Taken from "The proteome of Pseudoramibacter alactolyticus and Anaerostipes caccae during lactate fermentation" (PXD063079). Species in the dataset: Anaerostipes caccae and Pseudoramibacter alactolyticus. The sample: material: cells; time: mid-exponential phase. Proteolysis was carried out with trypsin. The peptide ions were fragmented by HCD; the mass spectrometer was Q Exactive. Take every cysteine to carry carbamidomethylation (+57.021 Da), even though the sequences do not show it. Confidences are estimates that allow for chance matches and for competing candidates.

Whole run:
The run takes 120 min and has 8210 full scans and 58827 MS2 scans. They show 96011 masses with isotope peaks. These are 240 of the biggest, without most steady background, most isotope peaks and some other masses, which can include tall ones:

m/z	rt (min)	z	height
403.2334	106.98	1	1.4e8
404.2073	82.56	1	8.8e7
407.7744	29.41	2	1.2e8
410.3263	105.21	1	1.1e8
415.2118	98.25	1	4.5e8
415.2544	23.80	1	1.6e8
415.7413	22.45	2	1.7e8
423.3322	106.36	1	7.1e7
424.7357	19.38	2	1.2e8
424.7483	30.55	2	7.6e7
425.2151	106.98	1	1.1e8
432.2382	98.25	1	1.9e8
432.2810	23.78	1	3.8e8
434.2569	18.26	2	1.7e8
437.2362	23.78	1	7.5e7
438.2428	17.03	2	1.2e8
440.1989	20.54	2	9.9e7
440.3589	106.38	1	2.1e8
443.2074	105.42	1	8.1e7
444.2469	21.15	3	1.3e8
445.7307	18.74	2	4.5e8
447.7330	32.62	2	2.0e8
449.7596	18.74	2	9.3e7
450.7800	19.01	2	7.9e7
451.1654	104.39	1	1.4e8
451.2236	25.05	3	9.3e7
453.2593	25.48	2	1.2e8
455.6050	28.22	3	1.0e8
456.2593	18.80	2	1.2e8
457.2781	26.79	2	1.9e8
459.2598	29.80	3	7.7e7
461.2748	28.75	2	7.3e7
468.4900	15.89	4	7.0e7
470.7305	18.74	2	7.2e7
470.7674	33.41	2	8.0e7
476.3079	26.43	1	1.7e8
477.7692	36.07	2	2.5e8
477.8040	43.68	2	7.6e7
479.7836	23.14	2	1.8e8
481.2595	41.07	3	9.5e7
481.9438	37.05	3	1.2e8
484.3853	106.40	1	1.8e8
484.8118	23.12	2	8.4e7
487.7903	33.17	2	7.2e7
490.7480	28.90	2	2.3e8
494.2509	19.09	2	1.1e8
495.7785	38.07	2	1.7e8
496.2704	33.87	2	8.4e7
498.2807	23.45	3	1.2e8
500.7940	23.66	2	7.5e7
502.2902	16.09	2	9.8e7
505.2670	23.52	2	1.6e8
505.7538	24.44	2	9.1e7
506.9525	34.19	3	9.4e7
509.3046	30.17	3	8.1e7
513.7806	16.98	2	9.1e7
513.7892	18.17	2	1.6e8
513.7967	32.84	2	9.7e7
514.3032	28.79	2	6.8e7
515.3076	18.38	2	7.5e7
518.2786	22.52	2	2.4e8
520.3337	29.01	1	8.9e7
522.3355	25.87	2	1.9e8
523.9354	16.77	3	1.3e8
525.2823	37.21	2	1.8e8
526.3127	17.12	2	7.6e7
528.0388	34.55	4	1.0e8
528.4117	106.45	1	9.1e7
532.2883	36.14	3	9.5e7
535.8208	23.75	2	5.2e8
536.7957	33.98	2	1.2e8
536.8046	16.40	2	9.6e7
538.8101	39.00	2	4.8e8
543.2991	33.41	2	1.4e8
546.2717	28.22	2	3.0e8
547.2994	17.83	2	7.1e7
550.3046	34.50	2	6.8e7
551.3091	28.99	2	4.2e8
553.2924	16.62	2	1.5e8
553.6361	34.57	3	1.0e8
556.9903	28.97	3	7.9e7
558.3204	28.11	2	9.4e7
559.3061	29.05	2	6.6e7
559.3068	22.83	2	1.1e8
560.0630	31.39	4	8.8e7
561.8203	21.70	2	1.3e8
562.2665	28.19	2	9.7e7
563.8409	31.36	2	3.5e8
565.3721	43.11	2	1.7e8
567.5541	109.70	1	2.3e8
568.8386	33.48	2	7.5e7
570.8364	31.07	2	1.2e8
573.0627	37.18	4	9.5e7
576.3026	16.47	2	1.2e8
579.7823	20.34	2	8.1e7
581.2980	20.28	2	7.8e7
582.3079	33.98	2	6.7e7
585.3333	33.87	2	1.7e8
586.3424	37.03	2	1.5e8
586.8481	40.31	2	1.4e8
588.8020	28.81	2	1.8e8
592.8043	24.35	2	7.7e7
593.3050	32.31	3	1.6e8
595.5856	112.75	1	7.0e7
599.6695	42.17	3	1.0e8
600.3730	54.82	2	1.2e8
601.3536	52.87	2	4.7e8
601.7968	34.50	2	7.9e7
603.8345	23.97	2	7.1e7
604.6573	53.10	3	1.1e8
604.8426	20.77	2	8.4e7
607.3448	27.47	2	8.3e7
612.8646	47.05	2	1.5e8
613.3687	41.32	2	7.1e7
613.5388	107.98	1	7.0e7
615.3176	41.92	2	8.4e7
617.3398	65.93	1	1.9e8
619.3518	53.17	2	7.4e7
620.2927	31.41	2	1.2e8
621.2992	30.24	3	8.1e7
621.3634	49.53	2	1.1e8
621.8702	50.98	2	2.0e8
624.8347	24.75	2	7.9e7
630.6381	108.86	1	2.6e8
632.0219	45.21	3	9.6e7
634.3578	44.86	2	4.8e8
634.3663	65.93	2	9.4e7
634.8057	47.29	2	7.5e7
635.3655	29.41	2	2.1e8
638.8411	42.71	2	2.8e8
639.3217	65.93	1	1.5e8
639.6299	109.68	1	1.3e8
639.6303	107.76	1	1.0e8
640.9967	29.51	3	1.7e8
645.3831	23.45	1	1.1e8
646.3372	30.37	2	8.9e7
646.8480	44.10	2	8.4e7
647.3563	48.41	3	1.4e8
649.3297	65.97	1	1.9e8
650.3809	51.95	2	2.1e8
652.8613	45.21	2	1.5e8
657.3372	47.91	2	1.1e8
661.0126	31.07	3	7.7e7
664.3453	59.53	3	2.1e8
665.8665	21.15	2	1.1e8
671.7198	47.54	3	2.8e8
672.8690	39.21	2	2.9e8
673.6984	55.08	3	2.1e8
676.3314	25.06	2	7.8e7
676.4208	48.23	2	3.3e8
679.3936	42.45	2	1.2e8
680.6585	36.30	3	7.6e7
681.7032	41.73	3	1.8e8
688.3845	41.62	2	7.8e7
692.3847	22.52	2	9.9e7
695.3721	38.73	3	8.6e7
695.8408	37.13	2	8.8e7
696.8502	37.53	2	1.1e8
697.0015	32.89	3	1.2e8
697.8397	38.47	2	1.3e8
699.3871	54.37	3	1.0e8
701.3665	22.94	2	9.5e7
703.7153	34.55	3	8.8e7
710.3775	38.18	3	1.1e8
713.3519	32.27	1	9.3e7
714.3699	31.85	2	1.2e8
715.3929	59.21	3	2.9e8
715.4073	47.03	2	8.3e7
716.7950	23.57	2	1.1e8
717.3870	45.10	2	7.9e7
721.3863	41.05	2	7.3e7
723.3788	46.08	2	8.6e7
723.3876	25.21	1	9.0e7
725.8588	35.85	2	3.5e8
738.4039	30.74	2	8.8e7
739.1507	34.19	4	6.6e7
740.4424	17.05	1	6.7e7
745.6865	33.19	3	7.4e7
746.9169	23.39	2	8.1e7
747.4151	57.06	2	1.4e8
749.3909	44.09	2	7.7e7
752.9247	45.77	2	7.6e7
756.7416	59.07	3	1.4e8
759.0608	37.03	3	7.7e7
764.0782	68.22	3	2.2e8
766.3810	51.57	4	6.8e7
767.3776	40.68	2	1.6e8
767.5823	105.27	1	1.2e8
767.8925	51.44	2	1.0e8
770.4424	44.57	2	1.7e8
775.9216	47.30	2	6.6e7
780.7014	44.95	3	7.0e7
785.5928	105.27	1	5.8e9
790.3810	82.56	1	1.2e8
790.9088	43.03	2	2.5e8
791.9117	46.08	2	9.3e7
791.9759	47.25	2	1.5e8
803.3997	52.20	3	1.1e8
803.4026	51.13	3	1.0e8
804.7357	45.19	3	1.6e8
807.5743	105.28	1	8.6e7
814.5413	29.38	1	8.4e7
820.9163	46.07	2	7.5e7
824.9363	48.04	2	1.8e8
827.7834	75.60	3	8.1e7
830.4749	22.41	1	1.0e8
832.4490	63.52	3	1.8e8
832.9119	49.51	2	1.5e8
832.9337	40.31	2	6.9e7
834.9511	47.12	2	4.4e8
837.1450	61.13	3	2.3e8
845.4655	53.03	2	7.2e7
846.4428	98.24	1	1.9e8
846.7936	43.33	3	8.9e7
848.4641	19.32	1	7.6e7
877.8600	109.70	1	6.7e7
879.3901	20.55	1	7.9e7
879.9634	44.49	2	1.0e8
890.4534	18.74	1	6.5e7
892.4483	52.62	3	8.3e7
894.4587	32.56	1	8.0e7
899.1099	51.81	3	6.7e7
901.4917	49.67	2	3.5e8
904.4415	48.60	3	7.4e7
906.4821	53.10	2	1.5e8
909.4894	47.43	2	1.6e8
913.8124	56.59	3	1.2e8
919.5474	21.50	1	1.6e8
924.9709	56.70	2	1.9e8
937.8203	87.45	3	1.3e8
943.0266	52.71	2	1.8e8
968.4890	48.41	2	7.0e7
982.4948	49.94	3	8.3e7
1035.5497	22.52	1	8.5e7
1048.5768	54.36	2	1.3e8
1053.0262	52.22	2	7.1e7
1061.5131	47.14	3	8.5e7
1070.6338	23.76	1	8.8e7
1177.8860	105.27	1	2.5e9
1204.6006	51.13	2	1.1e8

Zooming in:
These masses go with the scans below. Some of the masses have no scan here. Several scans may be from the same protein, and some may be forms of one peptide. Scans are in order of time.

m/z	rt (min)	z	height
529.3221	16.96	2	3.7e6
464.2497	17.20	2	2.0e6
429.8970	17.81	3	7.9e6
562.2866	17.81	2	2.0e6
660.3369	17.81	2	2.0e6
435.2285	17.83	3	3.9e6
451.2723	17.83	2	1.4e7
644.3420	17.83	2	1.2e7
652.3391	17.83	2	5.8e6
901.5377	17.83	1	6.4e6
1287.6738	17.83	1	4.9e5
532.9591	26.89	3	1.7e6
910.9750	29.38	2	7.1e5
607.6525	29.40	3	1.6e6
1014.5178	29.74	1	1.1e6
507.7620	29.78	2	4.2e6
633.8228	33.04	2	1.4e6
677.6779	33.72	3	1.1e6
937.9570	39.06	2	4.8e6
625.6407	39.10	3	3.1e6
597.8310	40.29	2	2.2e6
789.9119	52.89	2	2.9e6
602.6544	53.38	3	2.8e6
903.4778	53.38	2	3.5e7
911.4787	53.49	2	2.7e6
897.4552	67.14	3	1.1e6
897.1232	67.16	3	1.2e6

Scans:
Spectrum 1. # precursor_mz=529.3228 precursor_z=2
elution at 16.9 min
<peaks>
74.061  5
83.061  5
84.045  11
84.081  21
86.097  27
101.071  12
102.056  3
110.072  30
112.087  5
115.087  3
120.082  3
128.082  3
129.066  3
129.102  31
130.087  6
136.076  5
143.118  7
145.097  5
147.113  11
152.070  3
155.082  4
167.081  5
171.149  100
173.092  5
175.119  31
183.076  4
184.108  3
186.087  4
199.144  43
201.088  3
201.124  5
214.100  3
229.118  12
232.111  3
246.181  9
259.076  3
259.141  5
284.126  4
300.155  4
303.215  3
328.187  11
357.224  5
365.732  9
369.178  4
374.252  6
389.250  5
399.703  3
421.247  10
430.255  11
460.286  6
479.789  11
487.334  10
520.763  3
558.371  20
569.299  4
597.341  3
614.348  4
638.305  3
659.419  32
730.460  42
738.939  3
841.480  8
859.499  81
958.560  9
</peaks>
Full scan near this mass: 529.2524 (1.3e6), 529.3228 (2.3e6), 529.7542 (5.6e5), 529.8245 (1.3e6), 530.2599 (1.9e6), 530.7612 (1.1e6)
Peptide matches:
#1 VVEATAIAKR (99%)
Fragment annotation: 74.061 (immonium T) | 84.045 (immonium E-H2O) | 84.081 (immonium K-NH3) | 86.097 (immonium L/I) | 102.056 (immonium E) | 112.087 (immonium R-NH3) | 145.097 (int(AT-CO)) | 155.082 (int(AT-H2O)) | 171.149 (a2) | 173.092 (int(AT)) | 175.119 (y1) | 183.076 (int(EA-H2O)) | 199.144 (b2) | 201.088 (int(EA)) | 201.124 (int(VE-CO)) | 229.118 (int(VE)) | 300.155 (int(VEA)) | 303.215 (y2) | 328.187 (b3) | 357.224 (y3-NH3) | 365.732 (y7^2+) | 374.252 (y3) | 421.247 (y8-H2O^2+) | 430.255 (y8^2+) | 479.789 (y9^2+) | 487.334 (y4) | 558.371 (y5) | 659.419 (y6) | 730.460 (y7) | 859.499 (y8) | 958.560 (y9)

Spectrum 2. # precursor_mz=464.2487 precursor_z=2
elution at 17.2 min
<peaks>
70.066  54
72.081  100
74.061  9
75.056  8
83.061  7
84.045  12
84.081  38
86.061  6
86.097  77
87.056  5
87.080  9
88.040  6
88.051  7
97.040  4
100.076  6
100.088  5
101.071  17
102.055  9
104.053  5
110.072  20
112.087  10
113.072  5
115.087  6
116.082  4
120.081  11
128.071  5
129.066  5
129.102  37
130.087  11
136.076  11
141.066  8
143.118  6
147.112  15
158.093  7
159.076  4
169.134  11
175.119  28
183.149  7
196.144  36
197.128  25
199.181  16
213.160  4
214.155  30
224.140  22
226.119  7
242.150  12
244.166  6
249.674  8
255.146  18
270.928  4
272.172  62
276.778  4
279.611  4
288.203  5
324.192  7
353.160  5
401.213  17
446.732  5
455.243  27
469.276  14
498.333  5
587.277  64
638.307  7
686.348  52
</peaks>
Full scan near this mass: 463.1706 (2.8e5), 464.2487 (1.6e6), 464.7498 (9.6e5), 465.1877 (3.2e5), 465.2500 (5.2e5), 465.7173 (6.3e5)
Peptide matches:
#1 QLVGEEPR (99%)
Fragment annotation: 70.066 (immonium P) | 72.081 (immonium V) | 84.045 (immonium E-H2O) | 86.097 (immonium L/I) | 101.071 (a1) | 102.055 (immonium E) | 112.087 (immonium R-NH3) | 158.093 (y1-NH3) | 175.119 (y1) | 213.160 (int(LV)) | 214.155 (a2) | 224.140 (b2-H2O) | 242.150 (b2) | 255.146 (y2-NH3) | 272.172 (y2) | 324.192 (b3-NH3) | 401.213 (y3) | 455.243 (prec-H2O^2+) | 587.277 (y5) | 686.348 (y6)

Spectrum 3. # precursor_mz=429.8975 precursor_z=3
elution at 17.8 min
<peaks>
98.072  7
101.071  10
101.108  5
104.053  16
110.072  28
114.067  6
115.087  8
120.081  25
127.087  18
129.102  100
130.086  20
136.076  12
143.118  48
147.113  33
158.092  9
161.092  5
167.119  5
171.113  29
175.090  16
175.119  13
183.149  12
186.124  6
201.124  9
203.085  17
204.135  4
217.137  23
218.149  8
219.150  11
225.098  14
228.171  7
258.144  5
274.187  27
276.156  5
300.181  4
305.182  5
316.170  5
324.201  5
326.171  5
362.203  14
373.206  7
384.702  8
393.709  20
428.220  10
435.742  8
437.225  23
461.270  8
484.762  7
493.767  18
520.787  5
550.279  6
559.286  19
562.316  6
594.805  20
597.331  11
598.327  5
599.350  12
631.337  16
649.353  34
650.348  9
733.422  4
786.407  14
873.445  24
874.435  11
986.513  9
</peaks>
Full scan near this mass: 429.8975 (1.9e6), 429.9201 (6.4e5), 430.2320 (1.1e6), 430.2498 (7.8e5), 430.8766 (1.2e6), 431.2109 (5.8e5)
Peptide matches:
#1 VAMLSHSTVGSAK (99%)
Fragment annotation: 101.108 (immonium K) | 104.053 (immonium M) | 110.072 (immonium H) | 129.102 (y1-H2O) | 130.086 (y1-NH3) | 143.118 (a2) | 147.113 (y1) | 171.113 (b2) | 175.090 (int(AM-CO)) | 201.124 (y2-NH3) | 203.085 (int(AM)) | 218.149 (y2) | 225.098 (int(SH)) | 258.144 (int(TVG)) | 305.182 (y3) | 316.170 (y7-H2O^2+) | 362.203 (y4) | 384.702 (y8-H2O^2+) | 393.709 (y8^2+) | 428.220 (y9-H2O^2+) | 437.225 (y9^2+) | 461.270 (y5) | 484.762 (y10-H2O^2+) | 493.767 (y10^2+) | 550.279 (y11-H2O^2+) | 559.286 (y11^2+) | 562.316 (y6) | 594.805 (y12^2+) | 631.337 (y7-H2O) | 649.353 (y7) | 786.407 (y8) | 873.445 (y9)

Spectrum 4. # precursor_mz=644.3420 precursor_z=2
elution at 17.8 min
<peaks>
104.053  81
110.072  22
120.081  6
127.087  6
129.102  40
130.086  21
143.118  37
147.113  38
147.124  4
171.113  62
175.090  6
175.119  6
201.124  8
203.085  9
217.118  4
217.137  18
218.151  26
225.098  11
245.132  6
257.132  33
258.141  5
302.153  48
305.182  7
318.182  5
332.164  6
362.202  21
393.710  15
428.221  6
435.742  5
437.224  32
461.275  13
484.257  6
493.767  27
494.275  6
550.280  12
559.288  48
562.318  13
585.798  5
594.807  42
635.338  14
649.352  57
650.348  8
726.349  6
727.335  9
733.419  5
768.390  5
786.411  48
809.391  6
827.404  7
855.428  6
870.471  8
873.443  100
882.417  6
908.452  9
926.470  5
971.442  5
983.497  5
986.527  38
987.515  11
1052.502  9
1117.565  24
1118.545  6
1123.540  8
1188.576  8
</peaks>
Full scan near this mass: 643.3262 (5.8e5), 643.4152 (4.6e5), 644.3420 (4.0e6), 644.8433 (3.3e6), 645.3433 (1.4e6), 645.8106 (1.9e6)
The same neutral mass as scan 3, at another charge and at about the same time. Shared peaks include scan 3's y7, y8, y8^2+, y9, y9^2+, y10^2+, y11^2+ and y12^2+.
Peptide matches:
#1 VAMLSHSTVGSAK (99%)
Fragment annotation: 104.053 (immonium M) | 110.072 (immonium H) | 129.102 (y1-H2O) | 130.086 (y1-NH3) | 143.118 (a2) | 147.113 (y1) | 171.113 (b2) | 175.090 (int(AM-CO)) | 201.124 (y2-NH3) | 203.085 (int(AM)) | 217.137 (int(ML-CO)) | 218.151 (y2) | 225.098 (int(SH)) | 245.132 (int(ML)) | 302.153 (b3) | 305.182 (y3) | 332.164 (int(MLS)) | 362.202 (y4) | 393.710 (y8^2+) | 428.221 (y9-H2O^2+) | 437.224 (y9^2+) | 461.275 (y5) | 484.257 (b5-H2O) | 493.767 (y10^2+) | 550.280 (y11-H2O^2+) | 559.288 (y11^2+) | 562.318 (y6) | 585.798 (y12-H2O^2+) | 594.807 (y12^2+) | 635.338 (prec-H2O^2+) | 649.352 (y7) | 768.390 (y8-H2O) | 786.411 (y8) | 809.391 (b8-H2O) | 827.404 (b8) | 855.428 (y9-H2O) | 873.443 (y9) | 926.470 (b9) | 983.497 (b10) | 986.527 (y10) | 1117.565 (y11)

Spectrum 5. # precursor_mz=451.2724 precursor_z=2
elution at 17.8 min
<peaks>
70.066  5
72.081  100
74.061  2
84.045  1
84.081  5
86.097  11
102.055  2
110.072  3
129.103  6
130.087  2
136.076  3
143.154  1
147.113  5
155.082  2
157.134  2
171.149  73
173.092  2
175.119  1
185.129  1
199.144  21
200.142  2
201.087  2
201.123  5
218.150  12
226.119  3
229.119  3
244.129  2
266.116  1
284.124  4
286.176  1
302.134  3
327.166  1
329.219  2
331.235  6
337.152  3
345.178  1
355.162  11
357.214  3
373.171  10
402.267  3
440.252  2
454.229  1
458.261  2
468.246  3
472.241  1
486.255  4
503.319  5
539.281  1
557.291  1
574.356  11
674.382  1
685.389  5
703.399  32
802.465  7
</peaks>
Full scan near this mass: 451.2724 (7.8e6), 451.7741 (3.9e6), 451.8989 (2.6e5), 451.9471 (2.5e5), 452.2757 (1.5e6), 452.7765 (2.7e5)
Compared with scan 1, this peptide measures about 156.10 Da lighter. The peaks in common include that scan's b2. Moved by the same mass: that scan's y2 to 147.113 (y1 here), y3 to 218.150 (y2 here), y4 to 331.235 (y3 here), y5 to 402.267 (y4 here), y6 to 503.319 (y5 here).
Peptide matches:
#1 VVEATAIAK (99%)
Fragment annotation: 72.081 (immonium V) | 74.061 (immonium T) | 84.045 (immonium E-H2O) | 84.081 (immonium K-NH3) | 86.097 (immonium L/I) | 102.055 (immonium E) | 129.103 (y1-H2O) | 130.087 (y1-NH3) | 147.113 (y1) | 155.082 (int(AT-H2O)) | 157.134 (int(AI-CO)) | 171.149 (a2) | 173.092 (int(AT)) | 185.129 (int(AI)) | 199.144 (b2) | 200.142 (y2-H2O) | 201.087 (int(EA)) | 201.123 (y2-NH3) | 218.150 (y2) | 226.119 (int(ATA-H2O)) | 229.119 (int(VE)) | 244.129 (int(ATA)) | 284.124 (int(EAT-H2O)) | 286.176 (int(TAI)) | 302.134 (int(EAT)) | 331.235 (y3) | 357.214 (int(ATAI)) | 373.171 (int(EATA)) | 402.267 (y4) | 503.319 (y5) | 574.356 (y6) | 685.389 (y7-H2O) | 703.399 (y7) | 802.465 (y8)

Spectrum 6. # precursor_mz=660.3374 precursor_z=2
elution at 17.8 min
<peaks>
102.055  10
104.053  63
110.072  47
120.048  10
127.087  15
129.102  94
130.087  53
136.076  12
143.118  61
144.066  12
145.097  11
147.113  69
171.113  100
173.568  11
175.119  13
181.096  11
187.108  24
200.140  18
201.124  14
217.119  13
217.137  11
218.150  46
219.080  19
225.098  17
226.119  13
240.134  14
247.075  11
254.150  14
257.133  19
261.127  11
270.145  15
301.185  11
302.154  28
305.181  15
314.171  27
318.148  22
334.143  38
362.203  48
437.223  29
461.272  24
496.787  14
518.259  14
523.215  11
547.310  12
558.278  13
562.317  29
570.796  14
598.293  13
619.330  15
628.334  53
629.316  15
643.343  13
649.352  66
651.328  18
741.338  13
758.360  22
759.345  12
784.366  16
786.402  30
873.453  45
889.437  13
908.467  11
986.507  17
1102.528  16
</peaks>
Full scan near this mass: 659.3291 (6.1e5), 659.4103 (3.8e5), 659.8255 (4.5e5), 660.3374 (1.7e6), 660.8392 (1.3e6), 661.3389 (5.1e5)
Against scan 3, the neutral mass is about 31.99 Da heavier. Recurring here: scan 3's y3, y4, y5, y6, y7, y8, y9 and y9^2+.
Peptide matches:
#1 VAM[+31.9898]LSHSTVGSAK (90%)
Fragment annotation: 104.053 (immonium M) | 110.072 (immonium H) | 129.102 (y1-H2O) | 130.087 (y1-NH3) | 143.118 (a2) | 147.113 (y1) | 171.113 (b2) | 200.140 (y2-H2O) | 201.124 (y2-NH3) | 218.150 (y2) | 225.098 (int(SH)) | 305.181 (y3) | 334.143 (b3) | 362.203 (y4) | 437.223 (y9^2+) | 461.272 (y5) | 562.317 (y6) | 649.352 (y7) | 651.328 (prec-H2O^2+) | 758.360 (b7) | 786.402 (y8) | 873.453 (y9) | 986.507 (y10) | 1102.528 (b11)

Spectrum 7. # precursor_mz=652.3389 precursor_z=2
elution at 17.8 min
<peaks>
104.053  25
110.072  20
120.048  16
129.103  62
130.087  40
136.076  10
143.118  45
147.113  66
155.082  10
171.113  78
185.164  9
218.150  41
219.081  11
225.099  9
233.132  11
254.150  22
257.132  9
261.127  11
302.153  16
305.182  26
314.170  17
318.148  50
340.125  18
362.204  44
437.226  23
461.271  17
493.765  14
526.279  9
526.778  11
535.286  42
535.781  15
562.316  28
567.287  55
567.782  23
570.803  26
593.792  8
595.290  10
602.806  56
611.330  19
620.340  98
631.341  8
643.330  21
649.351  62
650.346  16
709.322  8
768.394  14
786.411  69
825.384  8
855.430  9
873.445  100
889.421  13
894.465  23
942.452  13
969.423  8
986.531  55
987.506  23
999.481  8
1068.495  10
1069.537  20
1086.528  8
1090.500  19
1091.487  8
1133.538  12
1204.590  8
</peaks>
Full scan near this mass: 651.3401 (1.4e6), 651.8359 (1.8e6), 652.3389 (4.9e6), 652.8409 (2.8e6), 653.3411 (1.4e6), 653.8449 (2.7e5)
Relative to scan 3, this peptide measures about 15.99 Da heavier. Recurring here: scan 3's y4, y5, y6, y7, y8, y9, y9^2+ and y10^2+. Moved by the same mass, divided by the ion's charge: scan 3's y11^2+ to 567.287, y12^2+ to 602.806.
Peptide matches:
#1 VAM[+15.9949]LSHSTVGSAK (99%)
Fragment annotation: 104.053 (immonium M) | 110.072 (immonium H) | 129.103 (y1-H2O) | 130.087 (y1-NH3) | 143.118 (a2) | 147.113 (y1) | 171.113 (b2) | 218.150 (y2) | 219.081 (int(AM[+15.9949])) | 225.099 (int(SH)) | 233.132 (int(M[+15.9949]L-CO)) | 254.150 (b3-CH4SO) | 261.127 (int(M[+15.9949]L)) | 305.182 (y3) | 318.148 (b3) | 362.204 (y4) | 437.226 (y9^2+) | 461.271 (y5) | 493.765 (y10^2+) | 535.286 (y11-CH4SO^2+) | 562.316 (y6) | 567.287 (y11^2+) | 570.803 (y12-CH4SO^2+) | 593.792 (y12-H2O^2+) | 602.806 (y12^2+) | 620.340 (prec-CH4SO^2+) | 631.341 (y7-H2O) | 643.330 (prec-H2O^2+) | 649.351 (y7) | 768.394 (y8-H2O) | 786.411 (y8) | 825.384 (b8-H2O) | 855.430 (y9-H2O) | 873.445 (y9) | 986.531 (y10) | 999.481 (b10) | 1086.528 (b11) | 1204.590 (y12)

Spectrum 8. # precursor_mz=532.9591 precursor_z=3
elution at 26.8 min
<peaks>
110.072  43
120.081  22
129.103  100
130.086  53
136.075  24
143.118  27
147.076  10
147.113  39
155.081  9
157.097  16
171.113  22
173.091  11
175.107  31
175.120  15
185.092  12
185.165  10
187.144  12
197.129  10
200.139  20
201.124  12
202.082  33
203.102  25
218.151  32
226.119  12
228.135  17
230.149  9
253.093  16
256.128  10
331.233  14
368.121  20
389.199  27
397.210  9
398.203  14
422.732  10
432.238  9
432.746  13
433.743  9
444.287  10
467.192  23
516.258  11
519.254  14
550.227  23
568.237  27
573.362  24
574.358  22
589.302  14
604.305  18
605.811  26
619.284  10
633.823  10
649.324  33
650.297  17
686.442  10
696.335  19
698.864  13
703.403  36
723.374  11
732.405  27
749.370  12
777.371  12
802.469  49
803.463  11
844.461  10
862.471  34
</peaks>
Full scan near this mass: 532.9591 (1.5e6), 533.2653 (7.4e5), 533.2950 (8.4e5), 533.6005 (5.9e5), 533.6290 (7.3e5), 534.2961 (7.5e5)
Relative to scan 5, this peptide measures about 695.33 Da heavier. Shared peaks include scan 5's y1, y2, y3, y6, y7 and y8.
Peptide matches:
#1 HDDVTKVVEATAIAK (99%)
Fragment annotation: 110.072 (immonium H) | 129.103 (y1-H2O) | 130.086 (y1-NH3) | 147.113 (y1) | 200.139 (y2-H2O) | 201.124 (y2-NH3) | 218.151 (y2) | 253.093 (b2) | 331.233 (y3) | 368.121 (b3) | 389.199 (b7-H2O^2+) | 398.203 (b7^2+) | 467.192 (b4) | 550.227 (b5-H2O) | 568.237 (b5) | 574.358 (y6) | 589.302 (b11-H2O^2+) | 633.823 (b12^2+) | 696.335 (b6) | 703.403 (y7) | 802.469 (y8)

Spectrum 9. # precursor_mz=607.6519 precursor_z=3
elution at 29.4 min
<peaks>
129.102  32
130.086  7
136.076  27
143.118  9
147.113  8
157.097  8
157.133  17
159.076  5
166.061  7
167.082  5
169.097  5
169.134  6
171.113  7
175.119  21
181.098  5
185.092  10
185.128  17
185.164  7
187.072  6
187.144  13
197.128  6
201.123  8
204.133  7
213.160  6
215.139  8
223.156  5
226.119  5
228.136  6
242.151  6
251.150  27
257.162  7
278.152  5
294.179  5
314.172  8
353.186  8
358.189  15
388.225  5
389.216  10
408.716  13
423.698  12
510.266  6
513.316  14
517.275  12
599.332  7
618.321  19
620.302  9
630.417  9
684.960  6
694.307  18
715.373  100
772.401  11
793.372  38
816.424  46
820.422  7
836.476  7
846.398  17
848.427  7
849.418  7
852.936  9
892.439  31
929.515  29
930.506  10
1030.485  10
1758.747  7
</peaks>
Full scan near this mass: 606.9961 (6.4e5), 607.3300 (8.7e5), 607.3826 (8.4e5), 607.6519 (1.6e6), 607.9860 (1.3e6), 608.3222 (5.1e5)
Peptide matches:
#1 DKETGYVVITPTQVDR (99%)
Fragment annotation: 136.076 (immonium Y) | 159.076 (int(TG)) | 175.119 (y1) | 185.164 (int(VI-CO)) | 187.144 (int(IT-CO)) | 197.128 (int(IT-H2O)) | 213.160 (int(VI)) | 215.139 (int(IT)) | 226.119 (b2-H2O) | 228.136 (int(QV)) | 358.189 (y6^2+) | 389.216 (y3) | 408.716 (y7^2+) | 517.275 (y4) | 618.321 (y5) | 694.307 (b6) | 715.373 (y6) | 793.372 (b7) | 816.424 (y7) | 892.439 (b8) | 929.515 (y8)

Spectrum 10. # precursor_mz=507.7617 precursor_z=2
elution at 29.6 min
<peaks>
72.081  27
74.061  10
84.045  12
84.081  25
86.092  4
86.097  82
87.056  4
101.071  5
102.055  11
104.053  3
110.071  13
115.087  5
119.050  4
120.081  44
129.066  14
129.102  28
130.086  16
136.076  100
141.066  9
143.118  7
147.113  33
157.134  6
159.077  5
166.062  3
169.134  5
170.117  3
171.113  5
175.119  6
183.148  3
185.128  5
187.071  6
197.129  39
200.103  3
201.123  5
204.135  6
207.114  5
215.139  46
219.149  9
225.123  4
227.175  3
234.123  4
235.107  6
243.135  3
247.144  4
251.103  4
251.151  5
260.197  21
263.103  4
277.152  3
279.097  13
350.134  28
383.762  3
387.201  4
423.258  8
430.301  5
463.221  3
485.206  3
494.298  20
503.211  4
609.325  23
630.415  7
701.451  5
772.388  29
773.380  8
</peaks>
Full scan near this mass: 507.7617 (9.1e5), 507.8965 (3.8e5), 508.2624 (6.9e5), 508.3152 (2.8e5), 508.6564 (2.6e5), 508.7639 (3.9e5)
Peptide matches:
#1 EIYDAYLK (99%)
Fragment annotation: 84.045 (immonium E-H2O) | 84.081 (immonium K-NH3) | 86.097 (immonium L/I) | 102.055 (a1) | 129.102 (y1-H2O) | 130.086 (y1-NH3) | 136.076 (immonium Y) | 147.113 (y1) | 159.077 (int(DA-CO)) | 187.071 (int(DA)) | 207.114 (int(AY-CO)) | 215.139 (a2) | 225.123 (b2-H2O) | 235.107 (int(AY)) | 243.135 (b2) | 251.103 (int(YD-CO)) | 260.197 (y2) | 279.097 (int(YD)) | 350.134 (int(YDA)) | 423.258 (y3) | 463.221 (int(IYDA)) | 494.298 (y4) | 503.211 (b4-H2O) | 609.325 (y5) | 772.388 (y6)

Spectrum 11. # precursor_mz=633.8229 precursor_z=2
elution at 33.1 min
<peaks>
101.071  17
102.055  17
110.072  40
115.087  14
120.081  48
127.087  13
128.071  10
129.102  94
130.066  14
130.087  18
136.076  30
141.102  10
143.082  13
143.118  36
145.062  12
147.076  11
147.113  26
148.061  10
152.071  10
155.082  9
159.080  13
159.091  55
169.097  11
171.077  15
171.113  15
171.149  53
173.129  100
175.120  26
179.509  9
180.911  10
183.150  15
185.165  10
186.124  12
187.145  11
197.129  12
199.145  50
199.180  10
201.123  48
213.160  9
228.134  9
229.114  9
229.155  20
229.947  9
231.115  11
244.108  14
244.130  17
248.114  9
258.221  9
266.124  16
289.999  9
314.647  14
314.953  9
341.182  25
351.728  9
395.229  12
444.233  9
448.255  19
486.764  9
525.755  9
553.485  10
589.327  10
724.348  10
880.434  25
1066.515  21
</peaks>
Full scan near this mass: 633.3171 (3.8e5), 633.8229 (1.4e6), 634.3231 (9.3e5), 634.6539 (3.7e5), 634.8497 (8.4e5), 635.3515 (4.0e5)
Peptide matches:
#1 TVWGVGYKVEE (50%)
Fragment annotation: 102.055 (immonium E) | 136.076 (immonium Y) | 148.061 (y1) | 159.091 (immonium W) | 173.129 (a2) | 201.123 (b2) | 448.255 (int(VGYK)) | 486.764 (b9-H2O^2+) | 724.348 (y6) | 880.434 (y8) | 1066.515 (y9)

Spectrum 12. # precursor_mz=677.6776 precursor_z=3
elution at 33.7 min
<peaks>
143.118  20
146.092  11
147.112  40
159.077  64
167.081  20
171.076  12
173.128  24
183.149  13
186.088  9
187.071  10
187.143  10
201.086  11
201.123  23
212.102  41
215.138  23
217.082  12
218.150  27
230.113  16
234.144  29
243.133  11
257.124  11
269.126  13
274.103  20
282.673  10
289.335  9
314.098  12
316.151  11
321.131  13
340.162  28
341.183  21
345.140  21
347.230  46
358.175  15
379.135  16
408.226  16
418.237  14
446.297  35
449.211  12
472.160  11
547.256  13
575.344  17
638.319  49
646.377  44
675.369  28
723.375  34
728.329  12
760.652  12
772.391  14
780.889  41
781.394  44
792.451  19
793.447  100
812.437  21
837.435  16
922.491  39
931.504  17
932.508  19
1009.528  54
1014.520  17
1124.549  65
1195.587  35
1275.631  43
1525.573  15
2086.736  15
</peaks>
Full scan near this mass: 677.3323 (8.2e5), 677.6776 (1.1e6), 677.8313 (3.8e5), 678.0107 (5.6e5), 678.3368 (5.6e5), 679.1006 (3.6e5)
Peptide matches:
#1 AGQTIDGIGGFTTHGSIAEAK (99%)
Fragment annotation: 147.112 (y1) | 201.123 (y2-NH3) | 218.150 (y2) | 257.124 (b3) | 340.162 (b4-H2O) | 358.175 (b4) | 418.237 (y4) | 638.319 (y13^2+) | 675.369 (y7) | 723.375 (y15^2+) | 780.889 (y16^2+) | 781.394 (y16^2+ 13C) | 812.437 (y8) | 837.435 (y17^2+) | 1014.520 (y10) | 1275.631 (y13)
Probably mixed in: ASADSEFAEVISK (2+), giving 159.077 (b2) | 230.113 (b3) | 234.144 (y2) | 345.140 (b4) | 347.230 (y3) | 446.297 (y4) | 575.344 (y5) | 646.377 (y6) | 793.447 (y7) | 922.491 (y8) | 1009.528 (y9) | 1124.549 (y10) | 1195.587 (y11)

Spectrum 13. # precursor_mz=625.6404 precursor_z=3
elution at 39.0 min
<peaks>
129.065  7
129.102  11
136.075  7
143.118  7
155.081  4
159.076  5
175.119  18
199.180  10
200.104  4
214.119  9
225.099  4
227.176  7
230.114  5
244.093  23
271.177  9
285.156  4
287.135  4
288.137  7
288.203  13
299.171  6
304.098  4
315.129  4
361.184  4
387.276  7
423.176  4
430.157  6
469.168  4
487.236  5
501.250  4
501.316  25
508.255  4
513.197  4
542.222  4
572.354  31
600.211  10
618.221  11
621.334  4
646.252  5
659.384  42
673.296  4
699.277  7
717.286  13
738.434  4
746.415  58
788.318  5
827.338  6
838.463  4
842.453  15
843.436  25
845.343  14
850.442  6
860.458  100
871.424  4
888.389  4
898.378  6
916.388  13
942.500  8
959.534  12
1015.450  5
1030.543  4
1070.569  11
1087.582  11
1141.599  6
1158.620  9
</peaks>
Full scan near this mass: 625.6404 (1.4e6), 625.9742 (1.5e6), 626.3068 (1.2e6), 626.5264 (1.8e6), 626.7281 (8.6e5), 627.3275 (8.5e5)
Peptide matches:
#1 AGDADGMVAGAVNSSANVLR (99%)
Fragment annotation: 129.065 (b2) | 159.076 (int(SA)) | 175.119 (y1) | 200.104 (int(AGA)) | 214.119 (int(VN)) | 244.093 (b3) | 271.177 (y2-NH3) | 285.156 (int(AVN)) | 287.135 (a4) | 288.137 (int(GMV)) | 288.203 (y2) | 299.171 (int(VAGA)) | 304.098 (int(DGM)) | 315.129 (b4) | 387.276 (y3) | 430.157 (b5) | 469.168 (b6-H2O) | 501.316 (y4) | 572.354 (y5) | 600.211 (b7-H2O) | 618.221 (b7) | 659.384 (y6) | 699.277 (b8-H2O) | 717.286 (b8) | 746.415 (y7) | 788.318 (b9) | 827.338 (b10-H2O) | 842.453 (y8-H2O) | 843.436 (y8-NH3) | 845.343 (b10) | 860.458 (y8) | 888.389 (a11) | 898.378 (b11-H2O) | 916.388 (b11) | 942.500 (y9-NH3) | 959.534 (y9) | 1015.450 (b12) | 1070.569 (y11-NH3) | 1087.582 (y11) | 1141.599 (y12-NH3) | 1158.620 (y12)

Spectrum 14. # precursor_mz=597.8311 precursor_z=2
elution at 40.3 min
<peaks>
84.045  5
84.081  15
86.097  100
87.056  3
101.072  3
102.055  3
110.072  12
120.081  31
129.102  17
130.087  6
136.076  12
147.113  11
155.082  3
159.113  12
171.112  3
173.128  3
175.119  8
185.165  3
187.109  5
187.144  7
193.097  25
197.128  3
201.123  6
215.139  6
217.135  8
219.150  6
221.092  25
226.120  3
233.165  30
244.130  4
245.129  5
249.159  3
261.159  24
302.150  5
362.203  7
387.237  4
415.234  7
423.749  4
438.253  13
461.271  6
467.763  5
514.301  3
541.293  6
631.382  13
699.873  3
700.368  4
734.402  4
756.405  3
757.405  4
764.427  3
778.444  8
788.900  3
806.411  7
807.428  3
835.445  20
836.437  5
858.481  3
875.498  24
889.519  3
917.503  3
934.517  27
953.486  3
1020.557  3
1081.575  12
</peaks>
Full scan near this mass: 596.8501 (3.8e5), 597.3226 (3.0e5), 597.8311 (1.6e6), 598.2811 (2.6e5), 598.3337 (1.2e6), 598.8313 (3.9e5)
Peptide matches:
#1 GYVPFGLVTNK (99%)
Fragment annotation: 84.081 (immonium K-NH3) | 86.097 (immonium L/I) | 87.056 (immonium N) | 120.081 (immonium F) | 129.102 (y1-H2O) | 130.087 (y1-NH3) | 136.076 (immonium Y) | 147.113 (y1) | 171.112 (int(GL)) | 173.128 (int(VT-CO)) | 193.097 (a2) | 197.128 (int(VP)) | 201.123 (int(VT)) | 217.135 (int(PF-CO)) | 221.092 (b2) | 244.130 (y2-NH3) | 245.129 (int(PF)) | 261.159 (y2) | 302.150 (b3-H2O) | 362.203 (y3) | 415.234 (int(PFGL)) | 438.253 (y8^2+) | 461.271 (y4) | 514.301 (int(PFGLV)) | 631.382 (y6) | 778.444 (y7) | 858.481 (y8-NH3) | 875.498 (y8)

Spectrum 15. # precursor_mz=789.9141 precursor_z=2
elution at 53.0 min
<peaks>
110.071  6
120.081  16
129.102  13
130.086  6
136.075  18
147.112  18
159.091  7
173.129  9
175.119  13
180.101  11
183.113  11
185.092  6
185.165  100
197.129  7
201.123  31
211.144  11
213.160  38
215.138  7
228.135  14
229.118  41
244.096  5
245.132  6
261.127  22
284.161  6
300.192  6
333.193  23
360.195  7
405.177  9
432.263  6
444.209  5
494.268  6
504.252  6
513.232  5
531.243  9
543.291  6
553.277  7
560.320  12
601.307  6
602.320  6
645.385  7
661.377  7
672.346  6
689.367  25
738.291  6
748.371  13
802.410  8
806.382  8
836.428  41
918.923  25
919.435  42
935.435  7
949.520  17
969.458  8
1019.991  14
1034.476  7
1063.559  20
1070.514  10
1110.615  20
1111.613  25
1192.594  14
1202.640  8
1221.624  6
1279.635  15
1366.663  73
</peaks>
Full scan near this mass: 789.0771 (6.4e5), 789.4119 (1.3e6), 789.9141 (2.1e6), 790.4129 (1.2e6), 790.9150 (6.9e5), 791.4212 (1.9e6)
Peptide matches:
#1 VISSENLFEQVWK (99%)
Fragment annotation: 120.081 (immonium F) | 129.102 (y1-H2O) | 130.086 (y1-NH3) | 147.112 (y1) | 159.091 (immonium W) | 173.129 (int(IS-CO)) | 183.113 (int(IS-H2O)) | 185.165 (a2) | 201.123 (int(IS)) | 213.160 (b2) | 228.135 (int(NL)) | 300.192 (b3) | 333.193 (y2) | 405.177 (int(FEQ)) | 432.263 (y3) | 444.209 (int(SENL)) | 543.291 (y4-NH3) | 560.320 (y4) | 689.367 (y5) | 836.428 (y6) | 949.520 (y7) | 1063.559 (y8) | 1192.594 (y9) | 1279.635 (y10) | 1366.663 (y11)

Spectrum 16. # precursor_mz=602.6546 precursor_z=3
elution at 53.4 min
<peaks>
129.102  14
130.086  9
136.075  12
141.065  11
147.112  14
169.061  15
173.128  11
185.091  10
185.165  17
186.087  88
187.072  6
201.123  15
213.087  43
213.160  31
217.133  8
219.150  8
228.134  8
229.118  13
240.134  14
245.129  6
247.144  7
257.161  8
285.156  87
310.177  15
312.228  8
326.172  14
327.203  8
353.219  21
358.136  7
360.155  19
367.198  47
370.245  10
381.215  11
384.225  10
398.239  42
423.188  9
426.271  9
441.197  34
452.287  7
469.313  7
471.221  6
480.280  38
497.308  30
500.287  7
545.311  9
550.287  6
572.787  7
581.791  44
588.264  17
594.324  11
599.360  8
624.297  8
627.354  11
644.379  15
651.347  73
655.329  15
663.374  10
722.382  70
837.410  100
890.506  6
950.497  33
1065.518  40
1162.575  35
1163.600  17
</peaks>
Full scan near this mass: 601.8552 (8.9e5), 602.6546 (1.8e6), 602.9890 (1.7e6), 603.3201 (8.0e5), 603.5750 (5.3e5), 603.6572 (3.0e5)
Peptide matches:
#1 ANVLVFPDLDAGNIGYK (99%)
Fragment annotation: 129.102 (y1-H2O) | 130.086 (y1-NH3) | 136.075 (immonium Y) | 147.112 (y1) | 169.061 (b2-NH3) | 185.091 (int(PD-CO)) | 185.165 (int(VL-CO)) | 186.087 (b2) | 187.072 (int(DA)) | 201.123 (int(DL-CO)) | 213.087 (int(PD)) | 213.160 (int(VL)) | 217.133 (int(FP-CO)) | 219.150 (int(VF-CO)) | 228.134 (int(NI)) | 229.118 (int(DL)) | 245.129 (int(FP)) | 247.144 (int(VF)) | 257.161 (a3) | 285.156 (b3) | 310.177 (y2) | 312.228 (int(VLV)) | 326.172 (int(PDL)) | 327.203 (int(NVL)) | 358.136 (int(DAGN)) | 360.155 (int(FPD)) | 367.198 (y3) | 370.245 (a4) | 381.215 (b4-NH3) | 398.239 (b4) | 426.271 (int(NVLV)) | 441.197 (int(PDLD)) | 469.313 (a5) | 480.280 (y4) | 497.308 (b5) | 572.787 (y11-H2O^2+) | 581.791 (y11^2+) | 594.324 (y5) | 627.354 (b6-NH3) | 644.379 (b6) | 651.347 (y6) | 655.329 (y12^2+) | 722.382 (y7) | 837.410 (y8) | 950.497 (y9) | 1065.518 (y10) | 1162.575 (y11)

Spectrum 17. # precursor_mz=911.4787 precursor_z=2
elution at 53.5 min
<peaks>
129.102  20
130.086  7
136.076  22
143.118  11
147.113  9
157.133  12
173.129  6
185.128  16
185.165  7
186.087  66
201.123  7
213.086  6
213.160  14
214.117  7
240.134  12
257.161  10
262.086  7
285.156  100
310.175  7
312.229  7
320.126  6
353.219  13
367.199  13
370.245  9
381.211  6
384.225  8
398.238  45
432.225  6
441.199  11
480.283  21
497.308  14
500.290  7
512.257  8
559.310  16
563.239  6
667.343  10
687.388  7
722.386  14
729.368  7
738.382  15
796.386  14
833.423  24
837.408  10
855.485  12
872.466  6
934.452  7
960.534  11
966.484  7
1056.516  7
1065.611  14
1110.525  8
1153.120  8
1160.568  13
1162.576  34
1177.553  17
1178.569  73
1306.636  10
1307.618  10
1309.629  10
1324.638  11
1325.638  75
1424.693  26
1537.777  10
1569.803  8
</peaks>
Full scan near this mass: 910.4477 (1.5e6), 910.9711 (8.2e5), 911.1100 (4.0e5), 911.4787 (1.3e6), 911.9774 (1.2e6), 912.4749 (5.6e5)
Peptide matches:
#1 ANVLVFP[+15.9949]DLDAGNIGYK (50%)
Fragment annotation: 129.102 (y1-H2O) | 130.086 (y1-NH3) | 136.076 (immonium Y) | 147.113 (y1) | 185.165 (int(VL-CO)) | 186.087 (b2) | 213.160 (int(VL)) | 214.117 (int(NV)) | 257.161 (a3) | 285.156 (b3) | 310.175 (y2) | 312.229 (int(VLV)) | 367.199 (y3) | 370.245 (a4) | 381.211 (b4-NH3) | 398.238 (b4) | 480.283 (y4) | 497.308 (b5) | 722.386 (y7) | 837.408 (y8) | 872.466 (b8) | 1160.568 (y11-H2O) | 1178.569 (y11) | 1307.618 (y12-H2O) | 1324.638 (b13-H2O) | 1325.638 (y12) | 1424.693 (y13) | 1537.777 (y14)

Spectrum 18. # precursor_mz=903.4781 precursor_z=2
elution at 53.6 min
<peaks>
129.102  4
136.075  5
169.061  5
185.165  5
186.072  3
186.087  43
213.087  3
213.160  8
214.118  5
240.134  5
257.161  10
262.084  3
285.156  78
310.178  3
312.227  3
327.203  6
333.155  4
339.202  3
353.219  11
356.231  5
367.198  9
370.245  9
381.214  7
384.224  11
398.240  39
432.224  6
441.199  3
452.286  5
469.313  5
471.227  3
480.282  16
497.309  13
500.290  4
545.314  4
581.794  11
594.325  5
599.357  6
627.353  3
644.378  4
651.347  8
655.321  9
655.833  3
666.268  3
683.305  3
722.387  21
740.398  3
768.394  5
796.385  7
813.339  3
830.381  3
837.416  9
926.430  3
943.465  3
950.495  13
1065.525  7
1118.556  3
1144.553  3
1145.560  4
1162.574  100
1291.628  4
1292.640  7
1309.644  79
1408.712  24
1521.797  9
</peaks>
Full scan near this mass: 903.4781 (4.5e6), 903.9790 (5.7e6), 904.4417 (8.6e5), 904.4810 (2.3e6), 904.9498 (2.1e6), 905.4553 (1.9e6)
Same neutral mass as scan 16, at another charge and at about the same time. Recurring here: that scan's y6, y7, y8, y9, y10, y11, y11^2+ and y12^2+.
Peptide matches:
#1 ANVLVFPDLDAGNIGYK (99%)
Fragment annotation: 129.102 (y1-H2O) | 136.075 (immonium Y) | 169.061 (b2-NH3) | 185.165 (int(VL-CO)) | 186.087 (b2) | 213.087 (int(PD)) | 213.160 (int(VL)) | 214.118 (int(NV)) | 257.161 (a3) | 285.156 (b3) | 310.178 (y2) | 312.227 (int(VLV)) | 327.203 (int(NVL)) | 367.198 (y3) | 370.245 (a4) | 381.214 (b4-NH3) | 398.240 (b4) | 441.199 (int(PDLD)) | 469.313 (a5) | 480.282 (y4) | 497.309 (b5) | 581.794 (y11^2+) | 594.325 (y5) | 627.353 (b6-NH3) | 644.378 (b6) | 651.347 (y6) | 655.321 (y12^2+) | 722.387 (y7) | 837.416 (y8) | 950.495 (y9) | 1065.525 (y10) | 1162.574 (y11) | 1291.628 (y12-H2O) | 1309.644 (y12) | 1408.712 (y13) | 1521.797 (y14)

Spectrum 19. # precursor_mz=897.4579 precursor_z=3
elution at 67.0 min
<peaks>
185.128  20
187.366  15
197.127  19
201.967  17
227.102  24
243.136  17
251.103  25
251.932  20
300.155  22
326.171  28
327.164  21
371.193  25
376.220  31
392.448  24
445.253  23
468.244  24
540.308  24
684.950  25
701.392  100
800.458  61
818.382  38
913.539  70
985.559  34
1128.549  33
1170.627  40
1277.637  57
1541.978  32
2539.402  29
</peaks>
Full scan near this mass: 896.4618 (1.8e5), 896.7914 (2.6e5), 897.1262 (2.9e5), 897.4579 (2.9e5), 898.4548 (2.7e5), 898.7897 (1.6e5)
Peptide matches:
#1 DYPDTLICGELQLDAAIVPEVAASK with an M+2 precursor (90%)
Fragment annotation: 185.128 (int(AI)) | 227.102 (int(PE)) | 243.136 (int(EL)) | 251.103 (a2) | 300.155 (int(GEL)) | 326.171 (int(VPE)) | 371.193 (int(ELQ)) | 376.220 (y4) | 468.244 (int(PEVAA)) | 540.308 (int(PDTLI)) | 701.392 (y7) | 800.458 (y8) | 818.382 (b7) | 913.539 (y9) | 1170.627 (y12)

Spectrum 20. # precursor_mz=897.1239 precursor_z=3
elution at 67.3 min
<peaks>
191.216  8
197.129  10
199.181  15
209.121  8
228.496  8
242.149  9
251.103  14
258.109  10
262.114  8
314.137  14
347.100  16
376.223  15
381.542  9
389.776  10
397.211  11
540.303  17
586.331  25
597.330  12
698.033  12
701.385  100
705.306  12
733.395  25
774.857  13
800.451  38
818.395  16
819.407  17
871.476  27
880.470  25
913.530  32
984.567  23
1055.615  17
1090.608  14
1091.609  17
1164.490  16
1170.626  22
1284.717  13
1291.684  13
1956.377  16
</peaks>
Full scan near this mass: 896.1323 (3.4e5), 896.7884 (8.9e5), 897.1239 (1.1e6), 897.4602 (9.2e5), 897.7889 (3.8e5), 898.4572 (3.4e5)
Peptide matches:
#1 DYPDTLICGELQLDAAIVPEVAASK with an M+1 precursor (90%)
Fragment annotation: 197.129 (int(VP)) | 242.149 (int(LQ)) | 251.103 (a2) | 258.109 (int(DAA)) | 314.137 (int(PDT)) | 347.100 (int(CGE)) | 376.223 (y4) | 397.211 (int(PEVA)) | 540.303 (int(PDTLI)) | 586.331 (y6-H2O) | 701.385 (y7) | 705.306 (b6) | 800.451 (y8) | 818.395 (b7) | 913.530 (y9) | 984.567 (y10) | 1055.615 (y11) | 1164.490 (b10) | 1170.626 (y12)

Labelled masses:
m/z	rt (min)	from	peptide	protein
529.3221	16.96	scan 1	VVEATAIAKR	pta
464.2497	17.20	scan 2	QLVGEEPR	pta
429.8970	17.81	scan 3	VAMLSHSTVGSAK	pta
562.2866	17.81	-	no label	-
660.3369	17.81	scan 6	VAM[+31.9898]LSHSTVGSAK	pta
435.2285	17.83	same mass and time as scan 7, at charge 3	VAM[+15.9949]LSHSTVGSAK	pta
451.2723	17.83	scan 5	VVEATAIAK	pta
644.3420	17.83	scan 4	VAMLSHSTVGSAK	pta
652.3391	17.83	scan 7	VAM[+15.9949]LSHSTVGSAK	pta
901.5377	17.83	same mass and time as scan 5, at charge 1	VVEATAIAK	pta
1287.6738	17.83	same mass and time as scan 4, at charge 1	VAMLSHSTVGSAK	pta
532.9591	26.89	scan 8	HDDVTKVVEATAIAK	pta
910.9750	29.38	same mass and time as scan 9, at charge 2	DKETGYVVITPTQVDR	L-ribulose-5-phosphate 4-epimerase (B0MFP7)
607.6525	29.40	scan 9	DKETGYVVITPTQVDR	L-ribulose-5-phosphate 4-epimerase (B0MFP7)
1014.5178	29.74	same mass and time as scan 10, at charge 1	EIYDAYLK	L-ribulose-5-phosphate 4-epimerase (B0MFP7)
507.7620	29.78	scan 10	EIYDAYLK	L-ribulose-5-phosphate 4-epimerase (B0MFP7)
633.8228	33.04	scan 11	TVWGVGYKVEE (only a guess)	Stage 0 sporulation protein A homolog (B0MAS7), if the peptide is right
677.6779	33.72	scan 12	AGQTIDGIGGFTTHGSIAEAK	Oxidoreductase DRL-like catalytic domain-containing protein (B0MHR8)
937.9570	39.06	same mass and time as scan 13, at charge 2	AGDADGMVAGAVNSSANVLR	pta
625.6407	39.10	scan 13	AGDADGMVAGAVNSSANVLR	pta
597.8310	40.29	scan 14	GYVPFGLVTNK	Oxidoreductase DRL-like catalytic domain-containing protein (B0MHR8)
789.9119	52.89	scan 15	VISSENLFEQVWK	Stage 0 sporulation protein A homolog (B0MAS7)
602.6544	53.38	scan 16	ANVLVFPDLDAGNIGYK	pta
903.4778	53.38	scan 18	ANVLVFPDLDAGNIGYK	pta
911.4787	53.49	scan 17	ANVLVFP[+15.9949]DLDAGNIGYK (only a guess)	pta, if the peptide is right
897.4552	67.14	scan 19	DYPDTLICGELQLDAAIVPEVAASK with an M+2 precursor	pta
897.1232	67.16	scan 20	DYPDTLICGELQLDAAIVPEVAASK with an M+1 precursor	pta

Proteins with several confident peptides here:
- Scans 1, 2, 3, 4, 5, 6, 7, 8, 13, 16, 18, 19 and 20: 8 peptides of Phosphate acetyltransferase (pta, B0M9X1, Anaerostipes caccae). These scans cover residues 114-133, 196-257 and 267-283 of its 334 residues. Scan 17 may belong here too.
- Scans 9 and 10: 2 peptides of L-ribulose-5-phosphate 4-epimerase (ANACAC_02146, B0MFP7, Anaerostipes caccae). These scans cover residues 33-48 and 170-177 of its 222 residues.
- Scans 12 and 14: 2 peptides of Oxidoreductase DRL-like catalytic domain-containing protein (ANACAC_03030, B0MHR8, Anaerostipes caccae). These scans cover residues 361-381 and 387-397 of its 439 residues.